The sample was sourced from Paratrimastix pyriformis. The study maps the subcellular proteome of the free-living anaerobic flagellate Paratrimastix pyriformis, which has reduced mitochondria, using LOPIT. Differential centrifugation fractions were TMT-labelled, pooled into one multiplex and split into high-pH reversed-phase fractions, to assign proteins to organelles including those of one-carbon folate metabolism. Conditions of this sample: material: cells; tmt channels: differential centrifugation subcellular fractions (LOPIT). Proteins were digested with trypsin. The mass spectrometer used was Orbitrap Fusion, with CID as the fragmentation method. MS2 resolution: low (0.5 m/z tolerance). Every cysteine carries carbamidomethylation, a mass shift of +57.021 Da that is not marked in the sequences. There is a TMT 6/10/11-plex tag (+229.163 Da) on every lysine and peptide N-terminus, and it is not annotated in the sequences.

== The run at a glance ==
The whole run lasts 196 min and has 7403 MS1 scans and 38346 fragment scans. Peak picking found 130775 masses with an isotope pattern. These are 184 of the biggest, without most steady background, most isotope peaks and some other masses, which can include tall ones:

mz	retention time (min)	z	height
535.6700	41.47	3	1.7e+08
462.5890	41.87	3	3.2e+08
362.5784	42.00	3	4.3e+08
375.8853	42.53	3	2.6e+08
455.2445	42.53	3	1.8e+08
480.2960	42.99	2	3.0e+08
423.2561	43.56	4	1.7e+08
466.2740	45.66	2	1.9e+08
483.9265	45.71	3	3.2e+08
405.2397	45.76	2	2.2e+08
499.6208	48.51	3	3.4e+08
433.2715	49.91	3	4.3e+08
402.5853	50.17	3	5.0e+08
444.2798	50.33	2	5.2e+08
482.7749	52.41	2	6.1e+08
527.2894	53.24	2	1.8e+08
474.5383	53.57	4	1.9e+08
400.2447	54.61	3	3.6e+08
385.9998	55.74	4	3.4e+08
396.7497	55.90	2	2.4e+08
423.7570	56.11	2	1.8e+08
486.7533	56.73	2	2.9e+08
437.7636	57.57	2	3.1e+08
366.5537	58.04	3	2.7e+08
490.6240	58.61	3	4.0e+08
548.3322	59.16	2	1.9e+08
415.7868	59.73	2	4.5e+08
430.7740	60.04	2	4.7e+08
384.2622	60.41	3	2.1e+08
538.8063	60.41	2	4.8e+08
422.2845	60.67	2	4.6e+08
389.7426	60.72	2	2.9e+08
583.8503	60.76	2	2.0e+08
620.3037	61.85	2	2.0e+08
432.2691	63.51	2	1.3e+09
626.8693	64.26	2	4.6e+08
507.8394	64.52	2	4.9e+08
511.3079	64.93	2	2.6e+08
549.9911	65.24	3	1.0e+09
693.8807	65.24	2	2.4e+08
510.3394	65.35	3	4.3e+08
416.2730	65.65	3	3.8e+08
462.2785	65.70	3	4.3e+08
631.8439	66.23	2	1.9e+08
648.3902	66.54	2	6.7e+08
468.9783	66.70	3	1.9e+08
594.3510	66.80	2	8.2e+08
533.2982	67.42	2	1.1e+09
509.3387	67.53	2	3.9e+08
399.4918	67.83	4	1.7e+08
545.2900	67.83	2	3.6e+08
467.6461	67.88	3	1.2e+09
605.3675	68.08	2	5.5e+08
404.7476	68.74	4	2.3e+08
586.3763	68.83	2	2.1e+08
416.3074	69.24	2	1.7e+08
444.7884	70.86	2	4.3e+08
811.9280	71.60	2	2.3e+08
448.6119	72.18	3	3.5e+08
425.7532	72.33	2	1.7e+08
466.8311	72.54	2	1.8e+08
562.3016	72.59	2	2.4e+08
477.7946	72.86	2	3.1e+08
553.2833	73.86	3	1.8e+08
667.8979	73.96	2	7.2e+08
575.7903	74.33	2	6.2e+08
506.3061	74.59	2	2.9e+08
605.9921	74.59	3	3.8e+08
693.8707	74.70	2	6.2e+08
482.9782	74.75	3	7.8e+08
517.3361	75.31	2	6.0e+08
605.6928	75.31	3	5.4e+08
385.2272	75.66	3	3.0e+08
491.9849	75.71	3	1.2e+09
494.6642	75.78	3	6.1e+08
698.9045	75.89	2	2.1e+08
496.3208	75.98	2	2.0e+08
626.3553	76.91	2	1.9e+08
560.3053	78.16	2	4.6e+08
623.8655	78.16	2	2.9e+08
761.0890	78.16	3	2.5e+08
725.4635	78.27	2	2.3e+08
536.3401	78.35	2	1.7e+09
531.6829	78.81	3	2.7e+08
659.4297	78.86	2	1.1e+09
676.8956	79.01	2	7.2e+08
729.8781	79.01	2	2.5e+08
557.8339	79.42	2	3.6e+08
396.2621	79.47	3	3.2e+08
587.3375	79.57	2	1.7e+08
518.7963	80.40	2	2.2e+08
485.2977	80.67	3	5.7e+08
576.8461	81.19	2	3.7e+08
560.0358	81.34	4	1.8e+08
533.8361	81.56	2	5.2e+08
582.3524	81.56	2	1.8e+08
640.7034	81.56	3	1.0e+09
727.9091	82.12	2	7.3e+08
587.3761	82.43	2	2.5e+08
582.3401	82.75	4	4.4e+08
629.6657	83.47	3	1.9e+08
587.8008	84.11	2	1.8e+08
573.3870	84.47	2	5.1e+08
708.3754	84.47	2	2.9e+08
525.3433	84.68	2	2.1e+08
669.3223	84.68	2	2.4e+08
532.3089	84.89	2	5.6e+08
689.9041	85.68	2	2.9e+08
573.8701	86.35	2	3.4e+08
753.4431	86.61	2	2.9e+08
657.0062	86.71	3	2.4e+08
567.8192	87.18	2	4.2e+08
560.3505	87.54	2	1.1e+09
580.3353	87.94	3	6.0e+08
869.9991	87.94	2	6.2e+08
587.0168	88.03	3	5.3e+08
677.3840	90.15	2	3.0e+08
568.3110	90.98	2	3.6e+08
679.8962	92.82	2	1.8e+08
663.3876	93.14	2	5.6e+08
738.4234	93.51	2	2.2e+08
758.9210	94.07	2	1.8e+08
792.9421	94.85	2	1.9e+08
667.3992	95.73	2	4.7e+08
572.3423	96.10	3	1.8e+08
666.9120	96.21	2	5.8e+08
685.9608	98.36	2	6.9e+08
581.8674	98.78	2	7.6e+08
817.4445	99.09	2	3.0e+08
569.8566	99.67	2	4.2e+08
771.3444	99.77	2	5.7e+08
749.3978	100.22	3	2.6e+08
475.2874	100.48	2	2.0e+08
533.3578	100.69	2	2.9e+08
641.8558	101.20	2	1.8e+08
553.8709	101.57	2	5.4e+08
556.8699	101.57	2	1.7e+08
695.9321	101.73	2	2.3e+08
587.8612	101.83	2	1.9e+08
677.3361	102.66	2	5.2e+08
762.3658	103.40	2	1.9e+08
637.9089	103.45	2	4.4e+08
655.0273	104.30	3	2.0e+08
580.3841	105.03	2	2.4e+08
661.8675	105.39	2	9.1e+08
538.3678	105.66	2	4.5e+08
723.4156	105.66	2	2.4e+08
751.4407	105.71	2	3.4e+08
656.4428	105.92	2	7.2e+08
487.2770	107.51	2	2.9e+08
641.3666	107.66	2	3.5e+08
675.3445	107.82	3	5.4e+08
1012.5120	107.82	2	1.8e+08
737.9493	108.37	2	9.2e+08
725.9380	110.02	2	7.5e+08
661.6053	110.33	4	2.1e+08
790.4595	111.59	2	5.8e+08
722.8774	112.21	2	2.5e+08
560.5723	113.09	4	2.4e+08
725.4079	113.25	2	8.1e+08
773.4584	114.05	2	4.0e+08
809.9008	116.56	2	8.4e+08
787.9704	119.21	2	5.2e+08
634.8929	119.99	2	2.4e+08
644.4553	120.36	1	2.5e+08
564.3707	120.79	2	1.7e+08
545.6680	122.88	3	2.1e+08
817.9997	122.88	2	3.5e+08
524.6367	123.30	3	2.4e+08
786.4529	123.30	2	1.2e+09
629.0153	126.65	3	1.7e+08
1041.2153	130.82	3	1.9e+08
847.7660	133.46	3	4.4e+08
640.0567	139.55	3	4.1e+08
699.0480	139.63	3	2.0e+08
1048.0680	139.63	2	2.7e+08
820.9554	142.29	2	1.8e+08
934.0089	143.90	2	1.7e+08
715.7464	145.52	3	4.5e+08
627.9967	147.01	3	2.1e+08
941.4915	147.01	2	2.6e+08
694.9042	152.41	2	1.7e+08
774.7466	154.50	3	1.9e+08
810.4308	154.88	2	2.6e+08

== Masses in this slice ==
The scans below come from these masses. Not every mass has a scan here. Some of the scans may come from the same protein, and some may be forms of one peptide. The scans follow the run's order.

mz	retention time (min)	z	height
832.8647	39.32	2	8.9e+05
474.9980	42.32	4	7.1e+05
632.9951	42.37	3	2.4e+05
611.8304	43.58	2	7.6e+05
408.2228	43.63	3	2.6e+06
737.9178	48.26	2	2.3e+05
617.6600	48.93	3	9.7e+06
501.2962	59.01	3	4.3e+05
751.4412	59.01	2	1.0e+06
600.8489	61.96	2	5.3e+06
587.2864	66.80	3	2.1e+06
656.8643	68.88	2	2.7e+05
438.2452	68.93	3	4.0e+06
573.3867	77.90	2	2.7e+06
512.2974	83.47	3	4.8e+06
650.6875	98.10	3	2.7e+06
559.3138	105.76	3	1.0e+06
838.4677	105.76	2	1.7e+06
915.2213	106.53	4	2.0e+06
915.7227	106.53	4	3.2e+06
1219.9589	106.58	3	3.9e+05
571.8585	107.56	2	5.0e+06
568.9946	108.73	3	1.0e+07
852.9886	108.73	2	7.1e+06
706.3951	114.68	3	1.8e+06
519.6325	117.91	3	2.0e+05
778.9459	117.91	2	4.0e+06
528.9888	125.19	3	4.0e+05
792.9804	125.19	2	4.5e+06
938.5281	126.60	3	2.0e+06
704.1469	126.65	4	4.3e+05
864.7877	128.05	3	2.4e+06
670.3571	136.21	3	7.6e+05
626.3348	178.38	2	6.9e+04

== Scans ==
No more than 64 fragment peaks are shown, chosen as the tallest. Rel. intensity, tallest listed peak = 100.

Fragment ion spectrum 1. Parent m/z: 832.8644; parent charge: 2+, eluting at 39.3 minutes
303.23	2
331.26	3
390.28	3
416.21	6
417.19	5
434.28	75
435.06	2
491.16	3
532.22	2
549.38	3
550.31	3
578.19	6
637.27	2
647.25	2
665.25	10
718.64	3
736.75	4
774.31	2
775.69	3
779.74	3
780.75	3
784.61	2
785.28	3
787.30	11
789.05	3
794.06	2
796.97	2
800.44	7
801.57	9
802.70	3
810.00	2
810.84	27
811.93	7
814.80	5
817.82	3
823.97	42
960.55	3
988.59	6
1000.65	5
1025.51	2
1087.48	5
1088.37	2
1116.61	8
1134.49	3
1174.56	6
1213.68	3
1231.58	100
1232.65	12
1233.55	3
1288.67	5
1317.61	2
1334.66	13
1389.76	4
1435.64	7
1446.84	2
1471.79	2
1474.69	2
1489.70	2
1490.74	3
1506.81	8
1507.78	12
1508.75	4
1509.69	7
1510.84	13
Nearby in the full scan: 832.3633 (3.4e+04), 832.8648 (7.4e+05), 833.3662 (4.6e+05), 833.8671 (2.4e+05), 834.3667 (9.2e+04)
Leading candidate: TCSSYCQDGTTR
P(correct): 0.99
From: Thiol protease aleurain (PAPYR_1118, A0ABQ8UUF0)
Peak assignments: 1231.58: b8; 434.28: y4; 823.97: parent-H2O^2; 1334.66: y11; 1232.65: b8 13C; 665.25: b4; 1116.61: b7; 800.44: a5; 988.59: b6; 1174.56: y10; 416.21: y4-H2O; 578.19: b3; 1000.65: y8; 1288.67: b9; 1087.48: y9; 1389.76: b10; 550.31: a3; 960.55: a6; 549.38: y5; 331.26: b1; 1490.74: b11; 1213.68: b8-H2O; 491.16: b2; 647.25: b4-H2O; 303.23: a1; 1088.37: y9 13C; 532.22: y5-NH3; 1317.61: y11-NH3

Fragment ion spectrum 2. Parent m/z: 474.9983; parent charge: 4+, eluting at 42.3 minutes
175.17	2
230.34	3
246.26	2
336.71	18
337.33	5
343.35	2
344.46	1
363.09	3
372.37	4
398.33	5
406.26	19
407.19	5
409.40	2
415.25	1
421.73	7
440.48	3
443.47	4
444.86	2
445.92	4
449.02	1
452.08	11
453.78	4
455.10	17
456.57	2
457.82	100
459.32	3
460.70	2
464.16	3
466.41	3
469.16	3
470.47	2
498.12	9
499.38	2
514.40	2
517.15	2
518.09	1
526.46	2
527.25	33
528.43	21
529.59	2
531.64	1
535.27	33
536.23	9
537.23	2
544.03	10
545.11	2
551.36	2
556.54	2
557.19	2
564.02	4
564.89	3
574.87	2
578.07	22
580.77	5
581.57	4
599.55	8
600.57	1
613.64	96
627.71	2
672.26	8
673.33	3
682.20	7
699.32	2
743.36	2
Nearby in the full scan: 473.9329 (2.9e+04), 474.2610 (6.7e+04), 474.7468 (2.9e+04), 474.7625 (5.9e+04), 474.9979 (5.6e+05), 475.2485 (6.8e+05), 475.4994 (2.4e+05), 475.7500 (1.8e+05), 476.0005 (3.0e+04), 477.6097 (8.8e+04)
Leading candidate: PAEQRPFVAHECAR
P(correct): 0.99
From: Protein kinase domain-containing protein (PAPYR_9454, A0ABQ8U8A8)
Peak assignments: 457.82: y11^3; 613.64: b9^2; 535.27: y4; 527.25: b3; 578.07: b8^2; 406.26: y3; 336.71: y5^2; 455.10: b10^3 or b6^2; 544.03: y9^2; 498.12: b11^3; 536.23: y4 13C; 672.26: y5; 421.73: y7^2; 407.19: y3 13C; 398.33: b2; 673.33: y5 13C; 175.17: y1; 743.36: y6; 246.26: y2

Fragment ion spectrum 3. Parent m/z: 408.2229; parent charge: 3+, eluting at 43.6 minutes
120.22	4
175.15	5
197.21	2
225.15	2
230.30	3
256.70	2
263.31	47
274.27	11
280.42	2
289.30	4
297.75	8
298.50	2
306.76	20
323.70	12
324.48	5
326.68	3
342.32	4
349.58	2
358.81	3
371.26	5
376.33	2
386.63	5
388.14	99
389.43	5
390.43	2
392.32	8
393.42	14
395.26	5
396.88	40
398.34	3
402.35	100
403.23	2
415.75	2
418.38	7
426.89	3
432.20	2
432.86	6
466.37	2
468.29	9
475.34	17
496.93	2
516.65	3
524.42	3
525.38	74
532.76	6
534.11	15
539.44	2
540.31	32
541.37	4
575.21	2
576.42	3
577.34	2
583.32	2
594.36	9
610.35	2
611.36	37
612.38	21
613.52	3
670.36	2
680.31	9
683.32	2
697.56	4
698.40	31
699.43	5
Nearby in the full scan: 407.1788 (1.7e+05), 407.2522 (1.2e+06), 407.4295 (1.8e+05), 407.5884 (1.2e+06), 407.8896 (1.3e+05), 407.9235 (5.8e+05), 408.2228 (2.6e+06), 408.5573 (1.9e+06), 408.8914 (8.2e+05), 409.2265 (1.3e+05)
Leading candidate: YFASHNVR
P(correct): 0.99
From: Xanthine dehydrogenase (PAPYR_3035, A0ABQ8USU5)
Peak assignments: 402.35: parent-H2O^3; 388.14: y3; 263.31: y4^2; 611.36: b3; 540.31: b2; 698.40: b4; 306.76: y5^2; 475.34: b6^2; 274.27: y2; 594.36: y5-H2O or b3-NH3; 680.31: b4-H2O; 418.38: b5^2; 175.15: y1; 699.43: b4 13C; 371.26: y3-NH3; 541.37: b2 13C; 342.32: y6^2; 583.32: a3; 683.32: y6

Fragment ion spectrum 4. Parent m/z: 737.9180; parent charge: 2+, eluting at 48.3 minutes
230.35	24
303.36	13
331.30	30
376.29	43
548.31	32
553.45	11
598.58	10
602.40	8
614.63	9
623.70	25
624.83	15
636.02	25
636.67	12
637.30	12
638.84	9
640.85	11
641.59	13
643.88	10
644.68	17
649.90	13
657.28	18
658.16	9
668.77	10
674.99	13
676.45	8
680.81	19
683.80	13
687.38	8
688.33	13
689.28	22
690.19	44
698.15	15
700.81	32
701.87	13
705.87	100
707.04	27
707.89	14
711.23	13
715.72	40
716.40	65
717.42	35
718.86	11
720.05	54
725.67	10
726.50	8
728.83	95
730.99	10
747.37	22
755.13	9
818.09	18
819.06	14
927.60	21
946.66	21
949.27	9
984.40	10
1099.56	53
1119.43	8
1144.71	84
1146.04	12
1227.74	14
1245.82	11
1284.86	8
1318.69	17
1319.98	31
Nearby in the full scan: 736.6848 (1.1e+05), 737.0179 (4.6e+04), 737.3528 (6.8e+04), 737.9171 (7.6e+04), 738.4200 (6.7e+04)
Leading candidate: TPTQAAQGDK
P(correct): 0.99
From: Protein kinase domain-containing protein (PAPYR_9454, A0ABQ8U8A8)
Peak assignments: 728.83: parent-H2O^2; 1144.71: y9; 1099.56: b9; 376.29: y1; 548.31: y3; 331.30: b1; 747.37: y5; 946.66: y7; 927.60: b7; 657.28: b4; 303.36: a1; 984.40: b8; 658.16: b4 13C; 676.45: y4

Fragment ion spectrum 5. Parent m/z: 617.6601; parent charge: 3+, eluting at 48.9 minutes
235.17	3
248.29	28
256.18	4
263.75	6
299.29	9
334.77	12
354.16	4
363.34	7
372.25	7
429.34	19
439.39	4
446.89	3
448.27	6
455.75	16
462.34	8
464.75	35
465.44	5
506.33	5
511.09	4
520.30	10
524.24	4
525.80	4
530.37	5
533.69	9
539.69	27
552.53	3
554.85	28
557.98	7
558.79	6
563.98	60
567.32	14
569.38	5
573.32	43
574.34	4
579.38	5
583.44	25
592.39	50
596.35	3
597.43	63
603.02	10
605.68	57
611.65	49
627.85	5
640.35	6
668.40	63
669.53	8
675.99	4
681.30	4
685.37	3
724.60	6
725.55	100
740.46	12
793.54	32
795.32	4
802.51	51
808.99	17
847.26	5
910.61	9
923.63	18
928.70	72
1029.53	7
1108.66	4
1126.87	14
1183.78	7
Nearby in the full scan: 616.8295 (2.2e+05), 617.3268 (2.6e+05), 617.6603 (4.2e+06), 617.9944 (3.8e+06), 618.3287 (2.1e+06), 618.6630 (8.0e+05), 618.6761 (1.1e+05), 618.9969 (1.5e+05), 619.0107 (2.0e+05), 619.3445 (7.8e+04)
Leading candidate: unidentified

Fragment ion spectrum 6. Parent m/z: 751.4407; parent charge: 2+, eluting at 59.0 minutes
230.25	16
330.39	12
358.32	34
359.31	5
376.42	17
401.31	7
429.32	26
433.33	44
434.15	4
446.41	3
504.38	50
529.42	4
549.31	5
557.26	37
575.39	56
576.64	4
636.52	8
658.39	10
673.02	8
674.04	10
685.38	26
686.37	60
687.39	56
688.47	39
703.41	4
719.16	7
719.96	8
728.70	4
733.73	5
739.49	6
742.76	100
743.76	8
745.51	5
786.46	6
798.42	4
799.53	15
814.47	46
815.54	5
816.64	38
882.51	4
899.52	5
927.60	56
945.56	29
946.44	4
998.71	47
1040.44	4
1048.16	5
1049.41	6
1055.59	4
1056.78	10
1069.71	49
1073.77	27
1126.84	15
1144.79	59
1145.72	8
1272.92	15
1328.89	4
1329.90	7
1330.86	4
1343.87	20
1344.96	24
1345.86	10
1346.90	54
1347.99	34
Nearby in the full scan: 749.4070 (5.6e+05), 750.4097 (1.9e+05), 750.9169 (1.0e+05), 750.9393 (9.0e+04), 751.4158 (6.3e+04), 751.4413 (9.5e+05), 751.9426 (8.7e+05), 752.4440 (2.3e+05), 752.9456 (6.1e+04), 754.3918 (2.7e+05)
Leading candidate: QAQEQLAAGK
P(correct): 0.99
From: Xanthine dehydrogenase (PAPYR_3035, A0ABQ8USU5)
Peak assignments: 742.76: parent-H2O^2; 686.37: b4; 1144.79: y9; 927.60: b6; 575.39: y4; 504.38: y3; 1069.71: b8; 998.71: b7; 814.47: b5; 433.33: y2; 688.47: y5; 816.64: y6; 557.26: b3; 358.32: b1; 945.56: y7; 1073.77: y8; 429.32: b2; 376.42: y1; 799.53: y6-NH3; 330.39: a1; 658.39: a4; 1145.72: y9 13C; 401.31: a2; 786.46: a5; 899.52: a6; 815.54: b5 13C; 946.44: y7 13C; 529.42: a3; 1055.59: y8-H2O; 434.15: y2 13C

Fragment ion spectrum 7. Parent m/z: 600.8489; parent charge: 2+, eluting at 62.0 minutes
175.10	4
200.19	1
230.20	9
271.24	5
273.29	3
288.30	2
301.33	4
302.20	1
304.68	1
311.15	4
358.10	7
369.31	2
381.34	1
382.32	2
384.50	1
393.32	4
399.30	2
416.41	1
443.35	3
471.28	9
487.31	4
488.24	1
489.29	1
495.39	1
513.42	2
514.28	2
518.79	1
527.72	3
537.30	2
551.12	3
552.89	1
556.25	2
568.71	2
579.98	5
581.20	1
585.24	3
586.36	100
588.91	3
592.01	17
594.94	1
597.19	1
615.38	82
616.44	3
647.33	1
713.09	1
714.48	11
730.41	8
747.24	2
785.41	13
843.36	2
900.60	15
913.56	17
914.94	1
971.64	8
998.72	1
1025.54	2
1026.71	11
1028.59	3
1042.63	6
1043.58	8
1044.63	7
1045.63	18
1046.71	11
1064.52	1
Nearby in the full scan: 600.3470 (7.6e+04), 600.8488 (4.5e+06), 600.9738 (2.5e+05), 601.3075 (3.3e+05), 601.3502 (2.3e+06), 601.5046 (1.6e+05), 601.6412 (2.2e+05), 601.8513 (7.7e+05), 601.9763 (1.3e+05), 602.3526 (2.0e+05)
Leading candidate: AGIDQAQLR
P(correct): 0.99
From: Xanthine dehydrogenase (PAPYR_3035, A0ABQ8USU5)
Peak assignments: 586.36: b4; 615.38: y5; 592.01: parent-H2O^2; 913.56: b7; 900.60: y8; 785.41: b6; 1026.71: b8; 714.48: b5; 471.28: b3; 730.41: y6; 358.10: b2; 271.24: y2-NH3; 175.10: y1; 301.33: b1; 487.31: y4; 443.35: a3; 616.44: y5 13C; 273.29: a1; 843.36: y7; 488.24: y4 13C

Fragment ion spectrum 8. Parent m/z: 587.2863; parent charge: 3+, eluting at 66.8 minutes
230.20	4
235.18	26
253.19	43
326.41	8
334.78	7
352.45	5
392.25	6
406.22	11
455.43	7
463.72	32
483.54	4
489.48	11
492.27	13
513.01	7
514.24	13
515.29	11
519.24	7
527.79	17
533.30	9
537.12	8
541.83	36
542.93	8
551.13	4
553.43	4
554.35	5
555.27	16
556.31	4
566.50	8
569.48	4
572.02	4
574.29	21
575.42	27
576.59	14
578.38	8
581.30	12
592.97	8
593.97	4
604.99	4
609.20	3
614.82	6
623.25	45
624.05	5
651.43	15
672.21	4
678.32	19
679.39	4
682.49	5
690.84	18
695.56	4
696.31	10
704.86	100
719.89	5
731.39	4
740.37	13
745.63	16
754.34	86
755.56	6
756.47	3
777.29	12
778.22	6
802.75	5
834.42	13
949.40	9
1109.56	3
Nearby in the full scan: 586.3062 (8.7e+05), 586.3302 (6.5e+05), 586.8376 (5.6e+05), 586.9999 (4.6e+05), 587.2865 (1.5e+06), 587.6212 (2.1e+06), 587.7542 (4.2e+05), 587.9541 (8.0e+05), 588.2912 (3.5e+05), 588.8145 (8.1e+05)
Leading candidate: AVNHCDGVYYVPH
P(correct): 0.99
From: Xanthine dehydrogenase (PAPYR_3035, A0ABQ8USU5)
Peak assignments: 704.86: b10^2; 754.34: b11^2; 623.25: b9^2; 253.19: y2; 541.83: b8^2; 463.72: b6^2; 235.18: y2-H2O; 678.32: y5; 555.27: y9^2; 745.63: b11-H2O^2; 651.43: b4; 834.42: y7; 492.27: b7^2; 514.24: b3; 777.29: y6; 581.30: parent-H2O^3; 406.22: b5^2; 696.31: b10-NH3^2 or b10-H2O^2; 949.40: y8; 326.41: b4^2; 778.22: y6 13C; 679.39: y5 13C; 1109.56: y9

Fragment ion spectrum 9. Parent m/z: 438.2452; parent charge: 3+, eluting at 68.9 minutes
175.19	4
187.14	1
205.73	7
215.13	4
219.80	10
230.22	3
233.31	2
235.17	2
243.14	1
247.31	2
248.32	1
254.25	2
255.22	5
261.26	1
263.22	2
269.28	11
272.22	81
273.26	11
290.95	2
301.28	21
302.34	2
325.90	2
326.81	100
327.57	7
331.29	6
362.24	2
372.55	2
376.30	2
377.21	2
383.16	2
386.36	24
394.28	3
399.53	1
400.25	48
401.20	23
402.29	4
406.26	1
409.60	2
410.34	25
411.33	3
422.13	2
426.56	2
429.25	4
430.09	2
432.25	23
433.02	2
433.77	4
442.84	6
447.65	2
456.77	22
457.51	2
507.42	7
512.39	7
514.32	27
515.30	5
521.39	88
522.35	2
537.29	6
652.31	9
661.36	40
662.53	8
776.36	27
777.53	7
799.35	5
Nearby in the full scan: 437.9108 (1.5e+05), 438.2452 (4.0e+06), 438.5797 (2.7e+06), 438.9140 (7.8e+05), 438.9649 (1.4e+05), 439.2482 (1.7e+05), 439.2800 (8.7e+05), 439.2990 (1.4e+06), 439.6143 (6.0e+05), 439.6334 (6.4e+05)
Leading candidate: AHVDFIEPR
P(correct): 0.99
From: Protein kinase domain-containing protein (PAPYR_9454, A0ABQ8U8A8)
Peak assignments: 326.81: b4^2; 521.39: b7^2; 272.22: y2; 400.25: b5^2; 661.36: y5; 514.32: y4; 776.36: y6; 410.34: a2; 401.20: y3; 432.25: parent-H2O^3; 456.77: b6^2; 301.28: b1; 269.28: b3^2; 219.80: b2^2; 652.31: b4; 662.53: y5 13C; 777.53: y6 13C; 331.29: y5^2; 537.29: b3; 255.22: y2-NH3; 799.35: b5; 515.30: y4 13C; 175.19: y1; 429.25: y7-H2O^2; 402.29: y3 13C

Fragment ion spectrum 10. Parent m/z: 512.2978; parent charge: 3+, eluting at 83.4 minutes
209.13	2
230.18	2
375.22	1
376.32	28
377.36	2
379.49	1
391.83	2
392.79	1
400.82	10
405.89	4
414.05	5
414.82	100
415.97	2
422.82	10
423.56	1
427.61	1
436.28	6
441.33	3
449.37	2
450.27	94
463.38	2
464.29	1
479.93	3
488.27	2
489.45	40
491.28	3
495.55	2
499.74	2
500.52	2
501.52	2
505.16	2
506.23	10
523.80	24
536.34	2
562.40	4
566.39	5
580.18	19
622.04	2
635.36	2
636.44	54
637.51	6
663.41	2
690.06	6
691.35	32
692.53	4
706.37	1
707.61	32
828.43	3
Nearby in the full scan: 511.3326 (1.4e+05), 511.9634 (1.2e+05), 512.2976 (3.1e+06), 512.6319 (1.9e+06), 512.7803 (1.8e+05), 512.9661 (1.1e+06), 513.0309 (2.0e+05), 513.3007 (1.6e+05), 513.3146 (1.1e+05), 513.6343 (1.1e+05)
Leading candidate: FNAEHAFIK
P(correct): 0.99
From: Xanthine dehydrogenase (PAPYR_3035, A0ABQ8USU5)
Peak assignments: 414.82: b5^2; 450.27: b6^2; 636.44: y3; 489.45: y2; 707.61: y4; 691.35: b4; 376.32: y1; 523.80: b7^2; 580.18: y8^2 or b8^2; 422.82: y5^2; 506.23: parent-H2O^3; 637.51: y3 13C; 692.53: b4 13C; 405.89: b5-H2O^2; 562.40: b3; 491.28: b2; 441.33: b6-H2O^2; 828.43: b5; 463.38: a2

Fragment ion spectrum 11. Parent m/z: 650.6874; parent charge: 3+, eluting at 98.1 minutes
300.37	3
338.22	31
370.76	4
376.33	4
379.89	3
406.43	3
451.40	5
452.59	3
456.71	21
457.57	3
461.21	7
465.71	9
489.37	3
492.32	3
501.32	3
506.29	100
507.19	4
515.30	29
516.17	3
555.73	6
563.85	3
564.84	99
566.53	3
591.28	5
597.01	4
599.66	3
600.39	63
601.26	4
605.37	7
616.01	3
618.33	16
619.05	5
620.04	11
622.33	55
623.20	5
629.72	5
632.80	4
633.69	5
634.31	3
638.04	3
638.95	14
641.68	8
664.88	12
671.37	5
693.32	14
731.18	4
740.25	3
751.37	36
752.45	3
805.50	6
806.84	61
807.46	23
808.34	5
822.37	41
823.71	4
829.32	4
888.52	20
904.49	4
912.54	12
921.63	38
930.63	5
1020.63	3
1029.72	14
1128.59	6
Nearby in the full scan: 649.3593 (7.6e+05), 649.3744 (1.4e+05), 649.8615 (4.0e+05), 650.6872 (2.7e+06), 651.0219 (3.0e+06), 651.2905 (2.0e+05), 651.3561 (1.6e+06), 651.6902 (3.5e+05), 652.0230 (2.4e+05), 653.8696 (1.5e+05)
Leading candidate: IAEQSATVVAEGNLYR
P(correct): 0.99
From: Protein kinase domain-containing protein (PAPYR_9454, A0ABQ8U8A8)
Peak assignments: 506.29: b8-H2O^2; 564.84: b9^2; 600.39: b10^2; 806.84: b14^2; 622.33: y5; 822.37: y7; 921.63: y8; 751.37: y6; 338.22: y2; 515.30: a3 or b8^2; 888.52: b15^2; 693.32: b12^2; 1029.72: b8; 912.54: b7-H2O; 664.88: b11^2; 465.71: b7^2; 461.21: y8^2; 1128.59: b9; 930.63: b7; 623.20: y5 13C; 451.40: y3; 671.37: b4; 904.49: y8-NH3; 597.01: y11^2; 1020.63: y9; 752.45: y6 13C

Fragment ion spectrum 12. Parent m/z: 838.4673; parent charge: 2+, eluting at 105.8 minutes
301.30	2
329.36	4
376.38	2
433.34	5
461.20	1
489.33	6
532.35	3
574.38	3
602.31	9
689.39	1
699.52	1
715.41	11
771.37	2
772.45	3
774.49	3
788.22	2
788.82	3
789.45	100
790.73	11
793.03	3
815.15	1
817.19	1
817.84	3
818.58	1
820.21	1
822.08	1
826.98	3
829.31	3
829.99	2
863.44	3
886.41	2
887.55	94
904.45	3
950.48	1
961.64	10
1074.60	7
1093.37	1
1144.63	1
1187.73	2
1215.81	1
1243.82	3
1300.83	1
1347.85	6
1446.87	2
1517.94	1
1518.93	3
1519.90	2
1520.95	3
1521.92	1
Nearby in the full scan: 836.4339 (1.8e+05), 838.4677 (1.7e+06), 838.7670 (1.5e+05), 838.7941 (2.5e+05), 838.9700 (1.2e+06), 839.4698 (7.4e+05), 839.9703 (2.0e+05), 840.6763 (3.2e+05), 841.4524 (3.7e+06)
Leading candidate: VCILGDPCVGK
P(correct): 0.99
From: IFT27 (PAPYR_485, A0ABQ8UVR8)
Peak assignments: 789.45: y5; 887.55: b6; 715.41: b4; 961.64: y7; 602.31: b3; 1074.60: y8; 1347.85: y10; 489.33: b2; 433.34: y2; 329.36: b1; 532.35: y3; 574.38: a3; 904.45: y6; 1243.82: b9; 1187.73: y9; 1144.63: b8

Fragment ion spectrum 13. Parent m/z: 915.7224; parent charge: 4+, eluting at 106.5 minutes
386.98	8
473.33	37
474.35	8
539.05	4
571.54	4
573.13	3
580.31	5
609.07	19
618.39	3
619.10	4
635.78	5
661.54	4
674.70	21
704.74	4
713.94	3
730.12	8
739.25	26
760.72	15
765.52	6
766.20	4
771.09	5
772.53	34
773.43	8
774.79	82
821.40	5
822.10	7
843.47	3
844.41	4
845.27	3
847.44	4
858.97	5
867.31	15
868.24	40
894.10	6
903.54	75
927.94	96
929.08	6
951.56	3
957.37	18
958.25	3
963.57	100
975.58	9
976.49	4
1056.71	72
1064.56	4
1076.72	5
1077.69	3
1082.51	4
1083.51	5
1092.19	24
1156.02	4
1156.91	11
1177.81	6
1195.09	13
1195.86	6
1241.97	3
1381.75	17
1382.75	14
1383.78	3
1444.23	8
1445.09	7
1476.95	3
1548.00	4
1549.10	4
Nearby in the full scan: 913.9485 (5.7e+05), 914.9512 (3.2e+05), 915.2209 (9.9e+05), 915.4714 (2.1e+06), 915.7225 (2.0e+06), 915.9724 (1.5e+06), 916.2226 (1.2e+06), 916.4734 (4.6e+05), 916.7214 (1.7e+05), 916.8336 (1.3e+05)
Leading candidate: ITGCVSQTTGLEAWAPDTN[Deamidated]RPGATTAPSDPK via the M+1 peak
P(correct): 0.80
Next best: ITGCVSQTTGLEAWAPDTNRPGATTAPSDPK via the M+2 peak 0.10
From: Protein kinase domain-containing protein (PAPYR_9454, A0ABQ8U8A8)
Peak assignments (best match): 963.57: y17^2; 927.94: y16^2; 774.79: b13^2; 1056.71: y18^2; 473.33: y2; 772.53: y5; 739.25: b12^2; 1092.19: y19^2; 674.70: b11^2; 957.37: b7-H2O; 760.72: b5; 1195.09: b20^2; 1156.91: y20^2; 975.58: b7; 1444.23: b26^2; 474.35: y2 13C; 386.98: y5^2; 773.43: y5 13C; 894.10: b15-H2O^2; 1177.81: b9; 1076.72: b8; 1549.10: b13 13C; 847.44: b6; 976.49: b7 13C; 1548.00: b13; 661.54: b4; 1241.97: y22^2; 843.47: y6; 951.56: b16^2; 958.25: b7-H2O 13C; 1476.95: b12; 1077.69: b8 13C; 713.94: y12^2

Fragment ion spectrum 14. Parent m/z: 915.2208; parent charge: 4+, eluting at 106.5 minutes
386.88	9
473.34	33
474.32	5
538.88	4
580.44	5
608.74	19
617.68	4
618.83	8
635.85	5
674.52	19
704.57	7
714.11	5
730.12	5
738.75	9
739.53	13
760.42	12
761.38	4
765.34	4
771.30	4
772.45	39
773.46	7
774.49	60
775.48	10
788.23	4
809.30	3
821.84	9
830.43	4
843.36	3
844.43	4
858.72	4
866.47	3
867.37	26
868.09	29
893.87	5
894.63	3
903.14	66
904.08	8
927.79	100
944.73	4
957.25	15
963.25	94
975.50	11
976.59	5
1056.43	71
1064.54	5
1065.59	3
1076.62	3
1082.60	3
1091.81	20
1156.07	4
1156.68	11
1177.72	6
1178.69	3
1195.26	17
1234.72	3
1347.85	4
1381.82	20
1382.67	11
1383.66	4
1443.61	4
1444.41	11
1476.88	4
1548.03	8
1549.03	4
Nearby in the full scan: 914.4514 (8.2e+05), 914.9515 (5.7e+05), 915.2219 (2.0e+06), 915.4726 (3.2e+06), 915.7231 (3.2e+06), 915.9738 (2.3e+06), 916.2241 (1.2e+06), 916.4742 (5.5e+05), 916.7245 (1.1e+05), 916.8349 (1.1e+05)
Leading candidate: ITGCVSQTTGLEAWAPDTNRPGATTAPSDPK
P(correct): 0.99
From: Protein kinase domain-containing protein (PAPYR_9454, A0ABQ8U8A8)
Peak assignments: 927.79: y16^2; 963.25: y17^2; 1056.43: y18^2; 903.14: b15^2; 774.49: b13^2; 772.45: y5; 473.34: y2; 867.37: b14^2; 1091.81: y19^2; 674.52: b11^2; 760.42: b5; 975.50: b7; 386.88: y5^2; 821.84: y14^2 or y22-H2O^3; 1548.03: b13; 618.83: y16^3; 773.46: y5 13C; 1177.72: b9; 474.32: y2 13C; 976.59: b7 13C; 635.85: y11^2; 714.11: y12^2; 1156.07: y20^2; 1347.85: b11; 1549.03: b13 13C; 761.38: b5 13C; 1476.88: b12; 1076.62: b8; 1082.60: y19-H2O^2; 843.36: y6; 1178.69: b9 13C; 1234.72: b10

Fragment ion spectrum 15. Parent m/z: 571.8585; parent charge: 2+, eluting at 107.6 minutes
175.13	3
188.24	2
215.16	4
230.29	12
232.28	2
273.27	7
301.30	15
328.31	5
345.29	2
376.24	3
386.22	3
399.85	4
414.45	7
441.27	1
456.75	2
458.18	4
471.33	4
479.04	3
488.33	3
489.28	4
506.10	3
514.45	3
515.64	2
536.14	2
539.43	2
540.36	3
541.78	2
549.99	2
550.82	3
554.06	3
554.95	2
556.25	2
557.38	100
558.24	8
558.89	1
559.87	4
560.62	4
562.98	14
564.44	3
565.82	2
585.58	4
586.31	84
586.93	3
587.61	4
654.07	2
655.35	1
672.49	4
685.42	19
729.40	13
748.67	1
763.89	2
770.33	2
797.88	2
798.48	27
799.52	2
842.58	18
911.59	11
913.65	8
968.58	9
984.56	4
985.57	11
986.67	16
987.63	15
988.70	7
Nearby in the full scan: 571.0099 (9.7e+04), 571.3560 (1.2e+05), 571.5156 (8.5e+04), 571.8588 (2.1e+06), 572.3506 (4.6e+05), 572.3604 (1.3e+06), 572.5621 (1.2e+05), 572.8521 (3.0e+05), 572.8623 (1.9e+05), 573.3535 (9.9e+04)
Leading candidate: ALGDVLLGR
P(correct): 0.99
From: Protein kinase domain-containing protein (PAPYR_9454, A0ABQ8U8A8)
Peak assignments: 557.38: y5; 586.31: b4; 798.48: b6; 685.42: b5; 842.58: y8; 301.30: b1; 562.98: parent-H2O^2; 729.40: y7; 911.59: b7; 968.58: b8; 558.24: y5 13C; 273.27: a1; 471.33: b3; 215.16: y2-NH3; 672.49: y6; 386.22: a2; 540.36: y5-NH3; 175.13: y1; 345.29: y3; 799.52: b6 13C

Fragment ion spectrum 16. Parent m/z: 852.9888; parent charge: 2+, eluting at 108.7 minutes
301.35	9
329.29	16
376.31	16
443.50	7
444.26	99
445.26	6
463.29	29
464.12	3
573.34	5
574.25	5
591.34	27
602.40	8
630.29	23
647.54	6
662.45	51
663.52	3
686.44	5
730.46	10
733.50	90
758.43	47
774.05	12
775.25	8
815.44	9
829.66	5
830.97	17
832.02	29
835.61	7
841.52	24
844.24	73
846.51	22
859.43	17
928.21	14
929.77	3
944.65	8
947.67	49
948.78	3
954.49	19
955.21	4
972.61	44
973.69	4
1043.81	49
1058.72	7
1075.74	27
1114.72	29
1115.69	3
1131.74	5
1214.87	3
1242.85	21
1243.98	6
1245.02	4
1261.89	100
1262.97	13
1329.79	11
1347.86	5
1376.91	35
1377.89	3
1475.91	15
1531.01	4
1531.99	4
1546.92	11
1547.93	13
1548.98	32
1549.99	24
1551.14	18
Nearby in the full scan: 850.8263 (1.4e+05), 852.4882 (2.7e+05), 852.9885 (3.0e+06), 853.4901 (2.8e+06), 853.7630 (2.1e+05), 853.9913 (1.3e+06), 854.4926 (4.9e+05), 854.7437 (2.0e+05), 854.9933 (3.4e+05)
Leading candidate: VDWQTIAAQSK
P(correct): 0.99
From: F-actin-capping protein subunit alpha (PAPYR_4139, A0ABQ8UKL0)
Peak assignments: 1261.89: y9; 444.26: b2; 733.50: y5; 844.24: parent-H2O^2; 662.45: y4; 1043.81: b7; 947.67: y7; 758.43: b4; 972.61: b6; 1376.91: y10; 463.29: y2; 1114.72: b8; 591.34: y3; 1075.74: y8; 841.52: b5-H2O; 630.29: b3; 846.51: y6; 1242.85: b9; 954.49: b6-H2O; 859.43: b5; 376.31: y1; 329.29: b1; 1262.97: y9 13C; 1329.79: b10; 730.46: a4; 301.35: a1; 602.40: a3; 944.65: a6; 1058.72: y8-NH3; 1243.98: b9 13C; 574.25: y3-NH3; 829.66: y6-NH3; 573.34: y3-H2O; 973.69: b6 13C; 1377.89: y10 13C; 464.12: y2 13C; 948.78: y7 13C; 663.52: y4 13C; 1115.69: b8 13C; 929.77: y7-H2O; 1214.87: a9

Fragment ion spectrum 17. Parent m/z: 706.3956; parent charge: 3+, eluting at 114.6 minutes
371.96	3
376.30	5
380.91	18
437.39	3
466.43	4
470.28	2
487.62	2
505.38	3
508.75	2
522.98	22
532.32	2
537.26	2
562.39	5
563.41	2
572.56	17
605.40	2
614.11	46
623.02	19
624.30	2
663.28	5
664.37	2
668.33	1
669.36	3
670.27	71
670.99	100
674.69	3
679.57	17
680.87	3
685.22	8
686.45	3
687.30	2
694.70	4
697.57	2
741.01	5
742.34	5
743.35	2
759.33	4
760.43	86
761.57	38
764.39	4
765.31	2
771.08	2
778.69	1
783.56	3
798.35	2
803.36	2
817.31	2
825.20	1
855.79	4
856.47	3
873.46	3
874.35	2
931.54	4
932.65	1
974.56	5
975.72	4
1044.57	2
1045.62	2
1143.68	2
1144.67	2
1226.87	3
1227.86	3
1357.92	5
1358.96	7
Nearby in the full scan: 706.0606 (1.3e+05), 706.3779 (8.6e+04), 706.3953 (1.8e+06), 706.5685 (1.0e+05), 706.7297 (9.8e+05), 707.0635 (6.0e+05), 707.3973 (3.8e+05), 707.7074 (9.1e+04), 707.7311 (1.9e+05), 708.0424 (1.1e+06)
Leading candidate: NVDQMNIVTLPTGEK
P(correct): 0.99
From: F-actin-capping protein subunit alpha (PAPYR_4139, A0ABQ8UKL0)
Peak assignments: 760.43: y5; 670.27: b10-H2O^2; 614.11: b9-H2O^2; 761.57: y5 13C; 522.98: b7^2; 623.02: b9^2; 380.91: y5^2; 679.57: b10^2; 572.56: b8^2; 376.30: y1; 974.56: y7; 562.39: y3; 663.28: y4; 931.54: b6; 975.72: y7 13C; 505.38: y2; 873.46: y6; 856.47: y6-NH3; 669.36: b4-NH3; 437.39: y6^2; 874.35: y6 13C; 1044.57: b7; 664.37: y4 13C; 932.65: b6 13C

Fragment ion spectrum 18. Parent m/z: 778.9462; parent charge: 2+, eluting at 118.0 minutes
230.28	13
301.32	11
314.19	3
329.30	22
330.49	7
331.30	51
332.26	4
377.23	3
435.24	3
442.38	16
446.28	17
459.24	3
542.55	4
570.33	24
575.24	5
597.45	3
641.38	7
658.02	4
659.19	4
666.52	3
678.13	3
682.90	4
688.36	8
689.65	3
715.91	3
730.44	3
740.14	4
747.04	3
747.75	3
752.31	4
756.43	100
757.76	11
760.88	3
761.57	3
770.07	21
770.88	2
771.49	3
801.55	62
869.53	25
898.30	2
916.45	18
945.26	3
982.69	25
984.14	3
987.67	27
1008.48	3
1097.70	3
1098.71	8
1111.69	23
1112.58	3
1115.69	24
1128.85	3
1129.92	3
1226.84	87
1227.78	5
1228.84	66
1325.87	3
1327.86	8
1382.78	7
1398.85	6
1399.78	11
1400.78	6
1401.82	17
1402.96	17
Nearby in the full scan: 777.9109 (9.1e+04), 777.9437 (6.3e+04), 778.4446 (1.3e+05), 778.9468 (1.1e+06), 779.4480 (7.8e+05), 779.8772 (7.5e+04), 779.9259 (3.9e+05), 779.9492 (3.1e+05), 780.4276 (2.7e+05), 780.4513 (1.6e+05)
Leading candidate: VLQADLIEDVGR
P(correct): 0.99
From: Xanthine dehydrogenase (PAPYR_3035, A0ABQ8USU5)
Peak assignments: 756.43: b5; 1226.84: b9; 1228.84: y11; 801.55: y7; 331.30: y3; 987.67: y9; 982.69: b7; 869.53: b6; 570.33: b3; 1115.69: y10; 1111.69: b8; 329.30: b1; 770.07: parent-H2O^2; 916.45: y8; 446.28: y4; 442.38: b2; 301.32: a1; 688.36: y6; 1098.71: y10-NH3; 641.38: b4; 1382.78: b11; 1227.78: b9 13C; 575.24: y5; 542.55: a3; 1325.87: b10; 1112.58: b8 13C; 1097.70: y10-H2O; 314.19: y3-NH3

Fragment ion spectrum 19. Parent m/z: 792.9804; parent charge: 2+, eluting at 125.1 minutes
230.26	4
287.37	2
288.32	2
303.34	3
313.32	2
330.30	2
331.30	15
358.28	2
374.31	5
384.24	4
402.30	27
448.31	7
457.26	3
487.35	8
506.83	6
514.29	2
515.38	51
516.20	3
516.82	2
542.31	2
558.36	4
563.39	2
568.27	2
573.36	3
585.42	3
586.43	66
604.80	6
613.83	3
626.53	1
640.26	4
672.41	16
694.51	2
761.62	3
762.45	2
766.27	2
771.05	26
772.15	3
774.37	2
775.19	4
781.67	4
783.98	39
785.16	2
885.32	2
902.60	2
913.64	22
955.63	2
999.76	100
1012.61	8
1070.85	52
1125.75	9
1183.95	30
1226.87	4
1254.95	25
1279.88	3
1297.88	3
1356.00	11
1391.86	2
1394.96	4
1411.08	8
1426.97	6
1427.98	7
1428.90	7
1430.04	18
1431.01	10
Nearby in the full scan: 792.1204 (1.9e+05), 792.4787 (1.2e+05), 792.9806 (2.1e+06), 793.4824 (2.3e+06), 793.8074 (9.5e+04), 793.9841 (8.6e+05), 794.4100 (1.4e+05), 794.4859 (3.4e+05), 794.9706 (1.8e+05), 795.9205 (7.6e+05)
Leading candidate: TALAPTEVLTALR
P(correct): 0.99
From: Xanthine dehydrogenase (PAPYR_3035, A0ABQ8USU5)
Peak assignments: 999.76: y9; 586.43: b4; 1070.85: y10; 515.38: b3; 783.98: parent-H2O^2; 1183.95: y11; 402.30: b2; 1254.95: y12; 913.64: b7; 672.41: y6; 331.30: b1; 1125.75: b9; 487.35: a3; 1012.61: b8; 1411.08: b12; 374.31: a2; 384.24: b2-H2O; 1226.87: b10; 558.36: a4; 303.34: a1; 573.36: y5; 1297.88: b11; 1279.88: b11-H2O; 516.20: b3 13C

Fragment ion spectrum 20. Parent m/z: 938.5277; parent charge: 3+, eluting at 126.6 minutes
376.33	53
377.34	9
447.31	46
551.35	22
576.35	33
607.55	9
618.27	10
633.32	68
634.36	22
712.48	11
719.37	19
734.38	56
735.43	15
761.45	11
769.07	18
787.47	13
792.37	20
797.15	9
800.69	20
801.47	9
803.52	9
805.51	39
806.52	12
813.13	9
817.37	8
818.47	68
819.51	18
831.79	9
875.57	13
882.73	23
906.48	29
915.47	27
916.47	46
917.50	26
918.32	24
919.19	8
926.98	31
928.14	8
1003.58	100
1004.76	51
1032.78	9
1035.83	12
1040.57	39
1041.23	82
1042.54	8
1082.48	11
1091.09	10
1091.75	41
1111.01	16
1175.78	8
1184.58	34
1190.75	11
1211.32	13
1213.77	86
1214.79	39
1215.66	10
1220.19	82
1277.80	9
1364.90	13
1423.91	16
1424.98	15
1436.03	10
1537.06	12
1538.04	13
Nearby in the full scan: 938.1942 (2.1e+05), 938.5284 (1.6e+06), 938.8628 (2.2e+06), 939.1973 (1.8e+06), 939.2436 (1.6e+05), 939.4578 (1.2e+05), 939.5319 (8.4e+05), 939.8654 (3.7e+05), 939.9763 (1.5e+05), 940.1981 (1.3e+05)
Leading candidate: TDTATVGQPLPILSGTVQATGEAK
P(correct): 0.99
From: Xanthine dehydrogenase (PAPYR_3035, A0ABQ8USU5)
Peak assignments: 1003.58: b8; 1213.77: b10; 633.32: y4; 818.47: b6; 734.38: y5; 376.33: y1; 1004.76: b8 13C; 916.47: y7-NH3; 447.31: y2; 1040.57: b19^2; 1214.79: b10 13C; 805.51: y6; 1184.58: y22^2 or b22^2; 576.35: y3; 906.48: y16^2; 915.47: y7-H2O; 917.50: y7-NH3 13C; 882.73: b16-H2O^2; 634.36: y4 13C; 719.37: b5; 769.07: b13^2; 819.51: b6 13C; 1423.91: b12; 1424.98: b12 13C; 735.43: y5 13C; 875.57: b7; 787.47: y6-H2O; 806.52: y6 13C; 712.48: b12^2; 1190.75: y10; 1091.09: b20^2; 618.27: b4; 1277.80: y11; 377.34: y1 13C; 607.55: b10^2; 803.52: b14-H2O^2

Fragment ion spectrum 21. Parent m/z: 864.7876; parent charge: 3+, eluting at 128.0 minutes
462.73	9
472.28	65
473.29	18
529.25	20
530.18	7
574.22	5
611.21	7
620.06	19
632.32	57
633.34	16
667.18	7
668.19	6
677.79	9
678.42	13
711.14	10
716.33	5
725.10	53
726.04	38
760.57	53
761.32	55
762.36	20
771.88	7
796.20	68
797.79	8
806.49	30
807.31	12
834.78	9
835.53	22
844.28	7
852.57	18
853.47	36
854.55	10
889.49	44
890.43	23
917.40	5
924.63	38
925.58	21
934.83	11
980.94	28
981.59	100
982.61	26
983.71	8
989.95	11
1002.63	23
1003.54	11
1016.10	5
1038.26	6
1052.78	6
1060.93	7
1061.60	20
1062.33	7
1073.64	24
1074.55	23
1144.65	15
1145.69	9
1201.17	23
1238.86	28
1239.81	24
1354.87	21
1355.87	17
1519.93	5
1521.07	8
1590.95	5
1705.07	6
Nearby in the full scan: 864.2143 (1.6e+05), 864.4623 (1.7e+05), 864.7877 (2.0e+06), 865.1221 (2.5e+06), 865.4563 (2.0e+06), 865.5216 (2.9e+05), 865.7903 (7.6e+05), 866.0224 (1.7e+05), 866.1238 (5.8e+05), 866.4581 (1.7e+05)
Leading candidate: LGEPVQAGPCPLAALQECPSIR
P(correct): 0.99
From: Protein kinase domain-containing protein (PAPYR_9454, A0ABQ8U8A8)
Peak assignments: 981.59: b8; 796.20: b14^2; 472.28: y4; 632.32: y5; 761.32: y6; 725.10: b12^2; 760.57: b13^2; 889.49: y7; 924.63: b7; 853.47: b6; 806.49: y14^2; 1238.86: b10; 980.94: b17^2; 982.61: b8 13C; 1239.81: b10 13C; 1073.64: y9; 890.43: y7 13C; 1002.63: y8; 925.58: b7 13C; 1354.87: y12; 762.36: y6 13C; 529.25: b3; 620.06: b10^2; 852.57: b15^2; 473.29: y4 13C; 1355.87: y12 13C; 633.34: y5 13C; 1144.65: y10; 1003.54: y8 13C; 934.83: y17^2; 854.55: b6 13C; 834.78: y15^2; 677.79: y12^2; 1145.69: y10 13C; 530.18: b3 13C; 1590.95: b14; 1519.93: b13

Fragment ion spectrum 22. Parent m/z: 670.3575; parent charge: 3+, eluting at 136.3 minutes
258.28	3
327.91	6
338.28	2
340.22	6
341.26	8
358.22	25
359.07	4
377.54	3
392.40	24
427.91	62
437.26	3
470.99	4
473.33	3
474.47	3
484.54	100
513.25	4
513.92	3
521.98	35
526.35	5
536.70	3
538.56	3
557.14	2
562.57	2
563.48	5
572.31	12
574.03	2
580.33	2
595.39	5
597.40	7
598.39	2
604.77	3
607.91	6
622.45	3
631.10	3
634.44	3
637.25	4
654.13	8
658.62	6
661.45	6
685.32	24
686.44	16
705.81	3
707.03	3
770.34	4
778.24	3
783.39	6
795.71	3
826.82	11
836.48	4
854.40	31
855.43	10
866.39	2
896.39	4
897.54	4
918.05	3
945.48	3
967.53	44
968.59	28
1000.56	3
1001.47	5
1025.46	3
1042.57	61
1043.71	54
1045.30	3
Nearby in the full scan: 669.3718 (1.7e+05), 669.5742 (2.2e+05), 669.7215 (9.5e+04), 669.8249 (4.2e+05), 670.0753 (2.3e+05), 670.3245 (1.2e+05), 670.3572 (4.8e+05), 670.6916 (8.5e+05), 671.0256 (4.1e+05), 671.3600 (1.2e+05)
Leading candidate: GPAAAGEAIPPTFELPNQ
P(correct): 0.99
From: Xanthine dehydrogenase (PAPYR_3035, A0ABQ8USU5)
Peak assignments: 484.54: b9^2; 427.91: b8^2; 1042.57: y9; 967.53: b9; 854.40: b8; 968.59: b9 13C; 358.22: y3; 392.40: b7^2; 572.31: b11-H2O^2; 826.82: b15^2; 855.43: b8 13C; 341.26: y3-NH3; 597.40: b5; 783.39: b7; 526.35: b4; 359.07: y3 13C; 836.48: b8-H2O; 437.26: b3-H2O; 945.48: y8; 598.39: b5 13C

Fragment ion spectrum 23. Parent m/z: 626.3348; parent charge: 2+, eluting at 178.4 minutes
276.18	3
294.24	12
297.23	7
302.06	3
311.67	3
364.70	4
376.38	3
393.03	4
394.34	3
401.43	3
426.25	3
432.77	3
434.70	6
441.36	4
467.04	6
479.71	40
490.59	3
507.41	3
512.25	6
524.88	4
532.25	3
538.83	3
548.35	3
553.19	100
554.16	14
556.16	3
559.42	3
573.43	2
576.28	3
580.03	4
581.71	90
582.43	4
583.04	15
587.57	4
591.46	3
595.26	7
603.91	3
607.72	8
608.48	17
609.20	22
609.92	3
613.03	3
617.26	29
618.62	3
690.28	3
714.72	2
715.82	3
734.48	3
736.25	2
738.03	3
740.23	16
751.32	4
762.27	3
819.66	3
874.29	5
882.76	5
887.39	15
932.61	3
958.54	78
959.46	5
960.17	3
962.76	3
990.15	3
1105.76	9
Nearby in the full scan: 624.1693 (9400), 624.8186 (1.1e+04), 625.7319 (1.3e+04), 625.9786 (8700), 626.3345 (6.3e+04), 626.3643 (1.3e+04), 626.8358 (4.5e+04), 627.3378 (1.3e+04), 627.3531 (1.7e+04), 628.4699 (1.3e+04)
Leading candidate: LFSYFAFGA
P(correct): 0.99
From: Xanthine dehydrogenase (PAPYR_3035, A0ABQ8USU5)
Peak assignments: 958.54: b6; 617.26: parent-H2O^2; 740.23: b4; 887.39: b5; 294.24: y3; 1105.76: b7; 512.25: y5; 959.46: b6 13C; 559.42: b3-H2O; 276.18: y3-H2O; 762.27: y7

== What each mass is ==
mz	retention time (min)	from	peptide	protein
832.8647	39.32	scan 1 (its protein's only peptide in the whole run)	TCSSYCQDGTTR	Thiol protease aleurain (A0ABQ8UUF0) (rests on one peptide)
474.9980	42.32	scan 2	PAEQRPFVAHECAR	Protein kinase domain-containing protein (A0ABQ8U8A8)
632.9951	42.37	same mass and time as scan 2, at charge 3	PAEQRPFVAHECAR	Protein kinase domain-containing protein (A0ABQ8U8A8)
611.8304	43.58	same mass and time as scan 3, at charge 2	YFASHNVR	Xanthine dehydrogenase (A0ABQ8USU5)
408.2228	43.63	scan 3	YFASHNVR	Xanthine dehydrogenase (A0ABQ8USU5)
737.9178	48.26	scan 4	TPTQAAQGDK	Protein kinase domain-containing protein (A0ABQ8U8A8)
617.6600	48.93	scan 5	unassigned	-
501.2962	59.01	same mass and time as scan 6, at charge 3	QAQEQLAAGK	Xanthine dehydrogenase (A0ABQ8USU5)
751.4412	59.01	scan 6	QAQEQLAAGK	Xanthine dehydrogenase (A0ABQ8USU5)
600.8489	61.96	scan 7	AGIDQAQLR	Xanthine dehydrogenase (A0ABQ8USU5)
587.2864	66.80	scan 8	AVNHCDGVYYVPH	Xanthine dehydrogenase (A0ABQ8USU5)
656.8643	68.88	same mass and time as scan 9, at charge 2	AHVDFIEPR	Protein kinase domain-containing protein (A0ABQ8U8A8)
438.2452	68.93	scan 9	AHVDFIEPR	Protein kinase domain-containing protein (A0ABQ8U8A8)
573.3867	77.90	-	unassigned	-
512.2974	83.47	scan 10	FNAEHAFIK	Xanthine dehydrogenase (A0ABQ8USU5)
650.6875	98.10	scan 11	IAEQSATVVAEGNLYR	Protein kinase domain-containing protein (A0ABQ8U8A8)
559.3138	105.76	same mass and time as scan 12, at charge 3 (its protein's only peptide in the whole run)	VCILGDPCVGK	IFT27 (A0ABQ8UVR8) (rests on one peptide)
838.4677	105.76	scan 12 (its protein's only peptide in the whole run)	VCILGDPCVGK	IFT27 (A0ABQ8UVR8) (rests on one peptide)
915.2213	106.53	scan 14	ITGCVSQTTGLEAWAPDTNRPGATTAPSDPK	Protein kinase domain-containing protein (A0ABQ8U8A8)
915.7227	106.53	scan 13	ITGCVSQTTGLEAWAPDTN[Deamidated]RPGATTAPSDPK via the M+1 peak (uncertain)	Protein kinase domain-containing protein (A0ABQ8U8A8)
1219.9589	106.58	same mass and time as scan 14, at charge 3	ITGCVSQTTGLEAWAPDTNRPGATTAPSDPK	Protein kinase domain-containing protein (A0ABQ8U8A8)
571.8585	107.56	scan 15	ALGDVLLGR	Protein kinase domain-containing protein (A0ABQ8U8A8)
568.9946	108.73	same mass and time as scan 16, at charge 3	VDWQTIAAQSK	F-actin-capping protein subunit alpha (A0ABQ8UKL0)
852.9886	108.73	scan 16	VDWQTIAAQSK	F-actin-capping protein subunit alpha (A0ABQ8UKL0)
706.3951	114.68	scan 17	NVDQMNIVTLPTGEK	F-actin-capping protein subunit alpha (A0ABQ8UKL0)
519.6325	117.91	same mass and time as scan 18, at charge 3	VLQADLIEDVGR	Xanthine dehydrogenase (A0ABQ8USU5)
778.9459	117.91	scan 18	VLQADLIEDVGR	Xanthine dehydrogenase (A0ABQ8USU5)
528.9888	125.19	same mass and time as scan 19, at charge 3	TALAPTEVLTALR	Xanthine dehydrogenase (A0ABQ8USU5)
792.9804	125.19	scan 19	TALAPTEVLTALR	Xanthine dehydrogenase (A0ABQ8USU5)
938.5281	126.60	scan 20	TDTATVGQPLPILSGTVQATGEAK	Xanthine dehydrogenase (A0ABQ8USU5)
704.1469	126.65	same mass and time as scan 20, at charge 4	TDTATVGQPLPILSGTVQATGEAK	Xanthine dehydrogenase (A0ABQ8USU5)
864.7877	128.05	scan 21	LGEPVQAGPCPLAALQECPSIR	Protein kinase domain-containing protein (A0ABQ8U8A8)
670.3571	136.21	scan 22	GPAAAGEAIPPTFELPNQ	Xanthine dehydrogenase (A0ABQ8USU5)
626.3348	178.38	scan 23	LFSYFAFGA	Xanthine dehydrogenase (A0ABQ8USU5)

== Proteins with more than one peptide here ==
- Scans 2, 4, 9, 11, 13, 14, 15 and 21: 7 peptides of Protein kinase domain-containing protein (PAPYR_9454, A0ABQ8U8A8). These scans cover residues 82-90, 168-189, 532-540, 626-639, 923-938, 956-986 and 1258-1267 of its 1752 residues.
- Scans 3, 6, 7, 8, 10, 18, 19, 20, 22 and 23: 10 peptides of Xanthine dehydrogenase (PAPYR_3035, A0ABQ8USU5). These scans cover residues 325-332, 388-400, 571-594, 884-896, 937-945, 990-998, 1232-1240, 1256-1267 and 1405-1432 of its 1432 residues.
- Scans 16 and 17: 2 peptides of F-actin-capping protein subunit alpha (PAPYR_4139, A0ABQ8UKL0). These scans cover residues 52-66 and 265-275 of its 283 residues.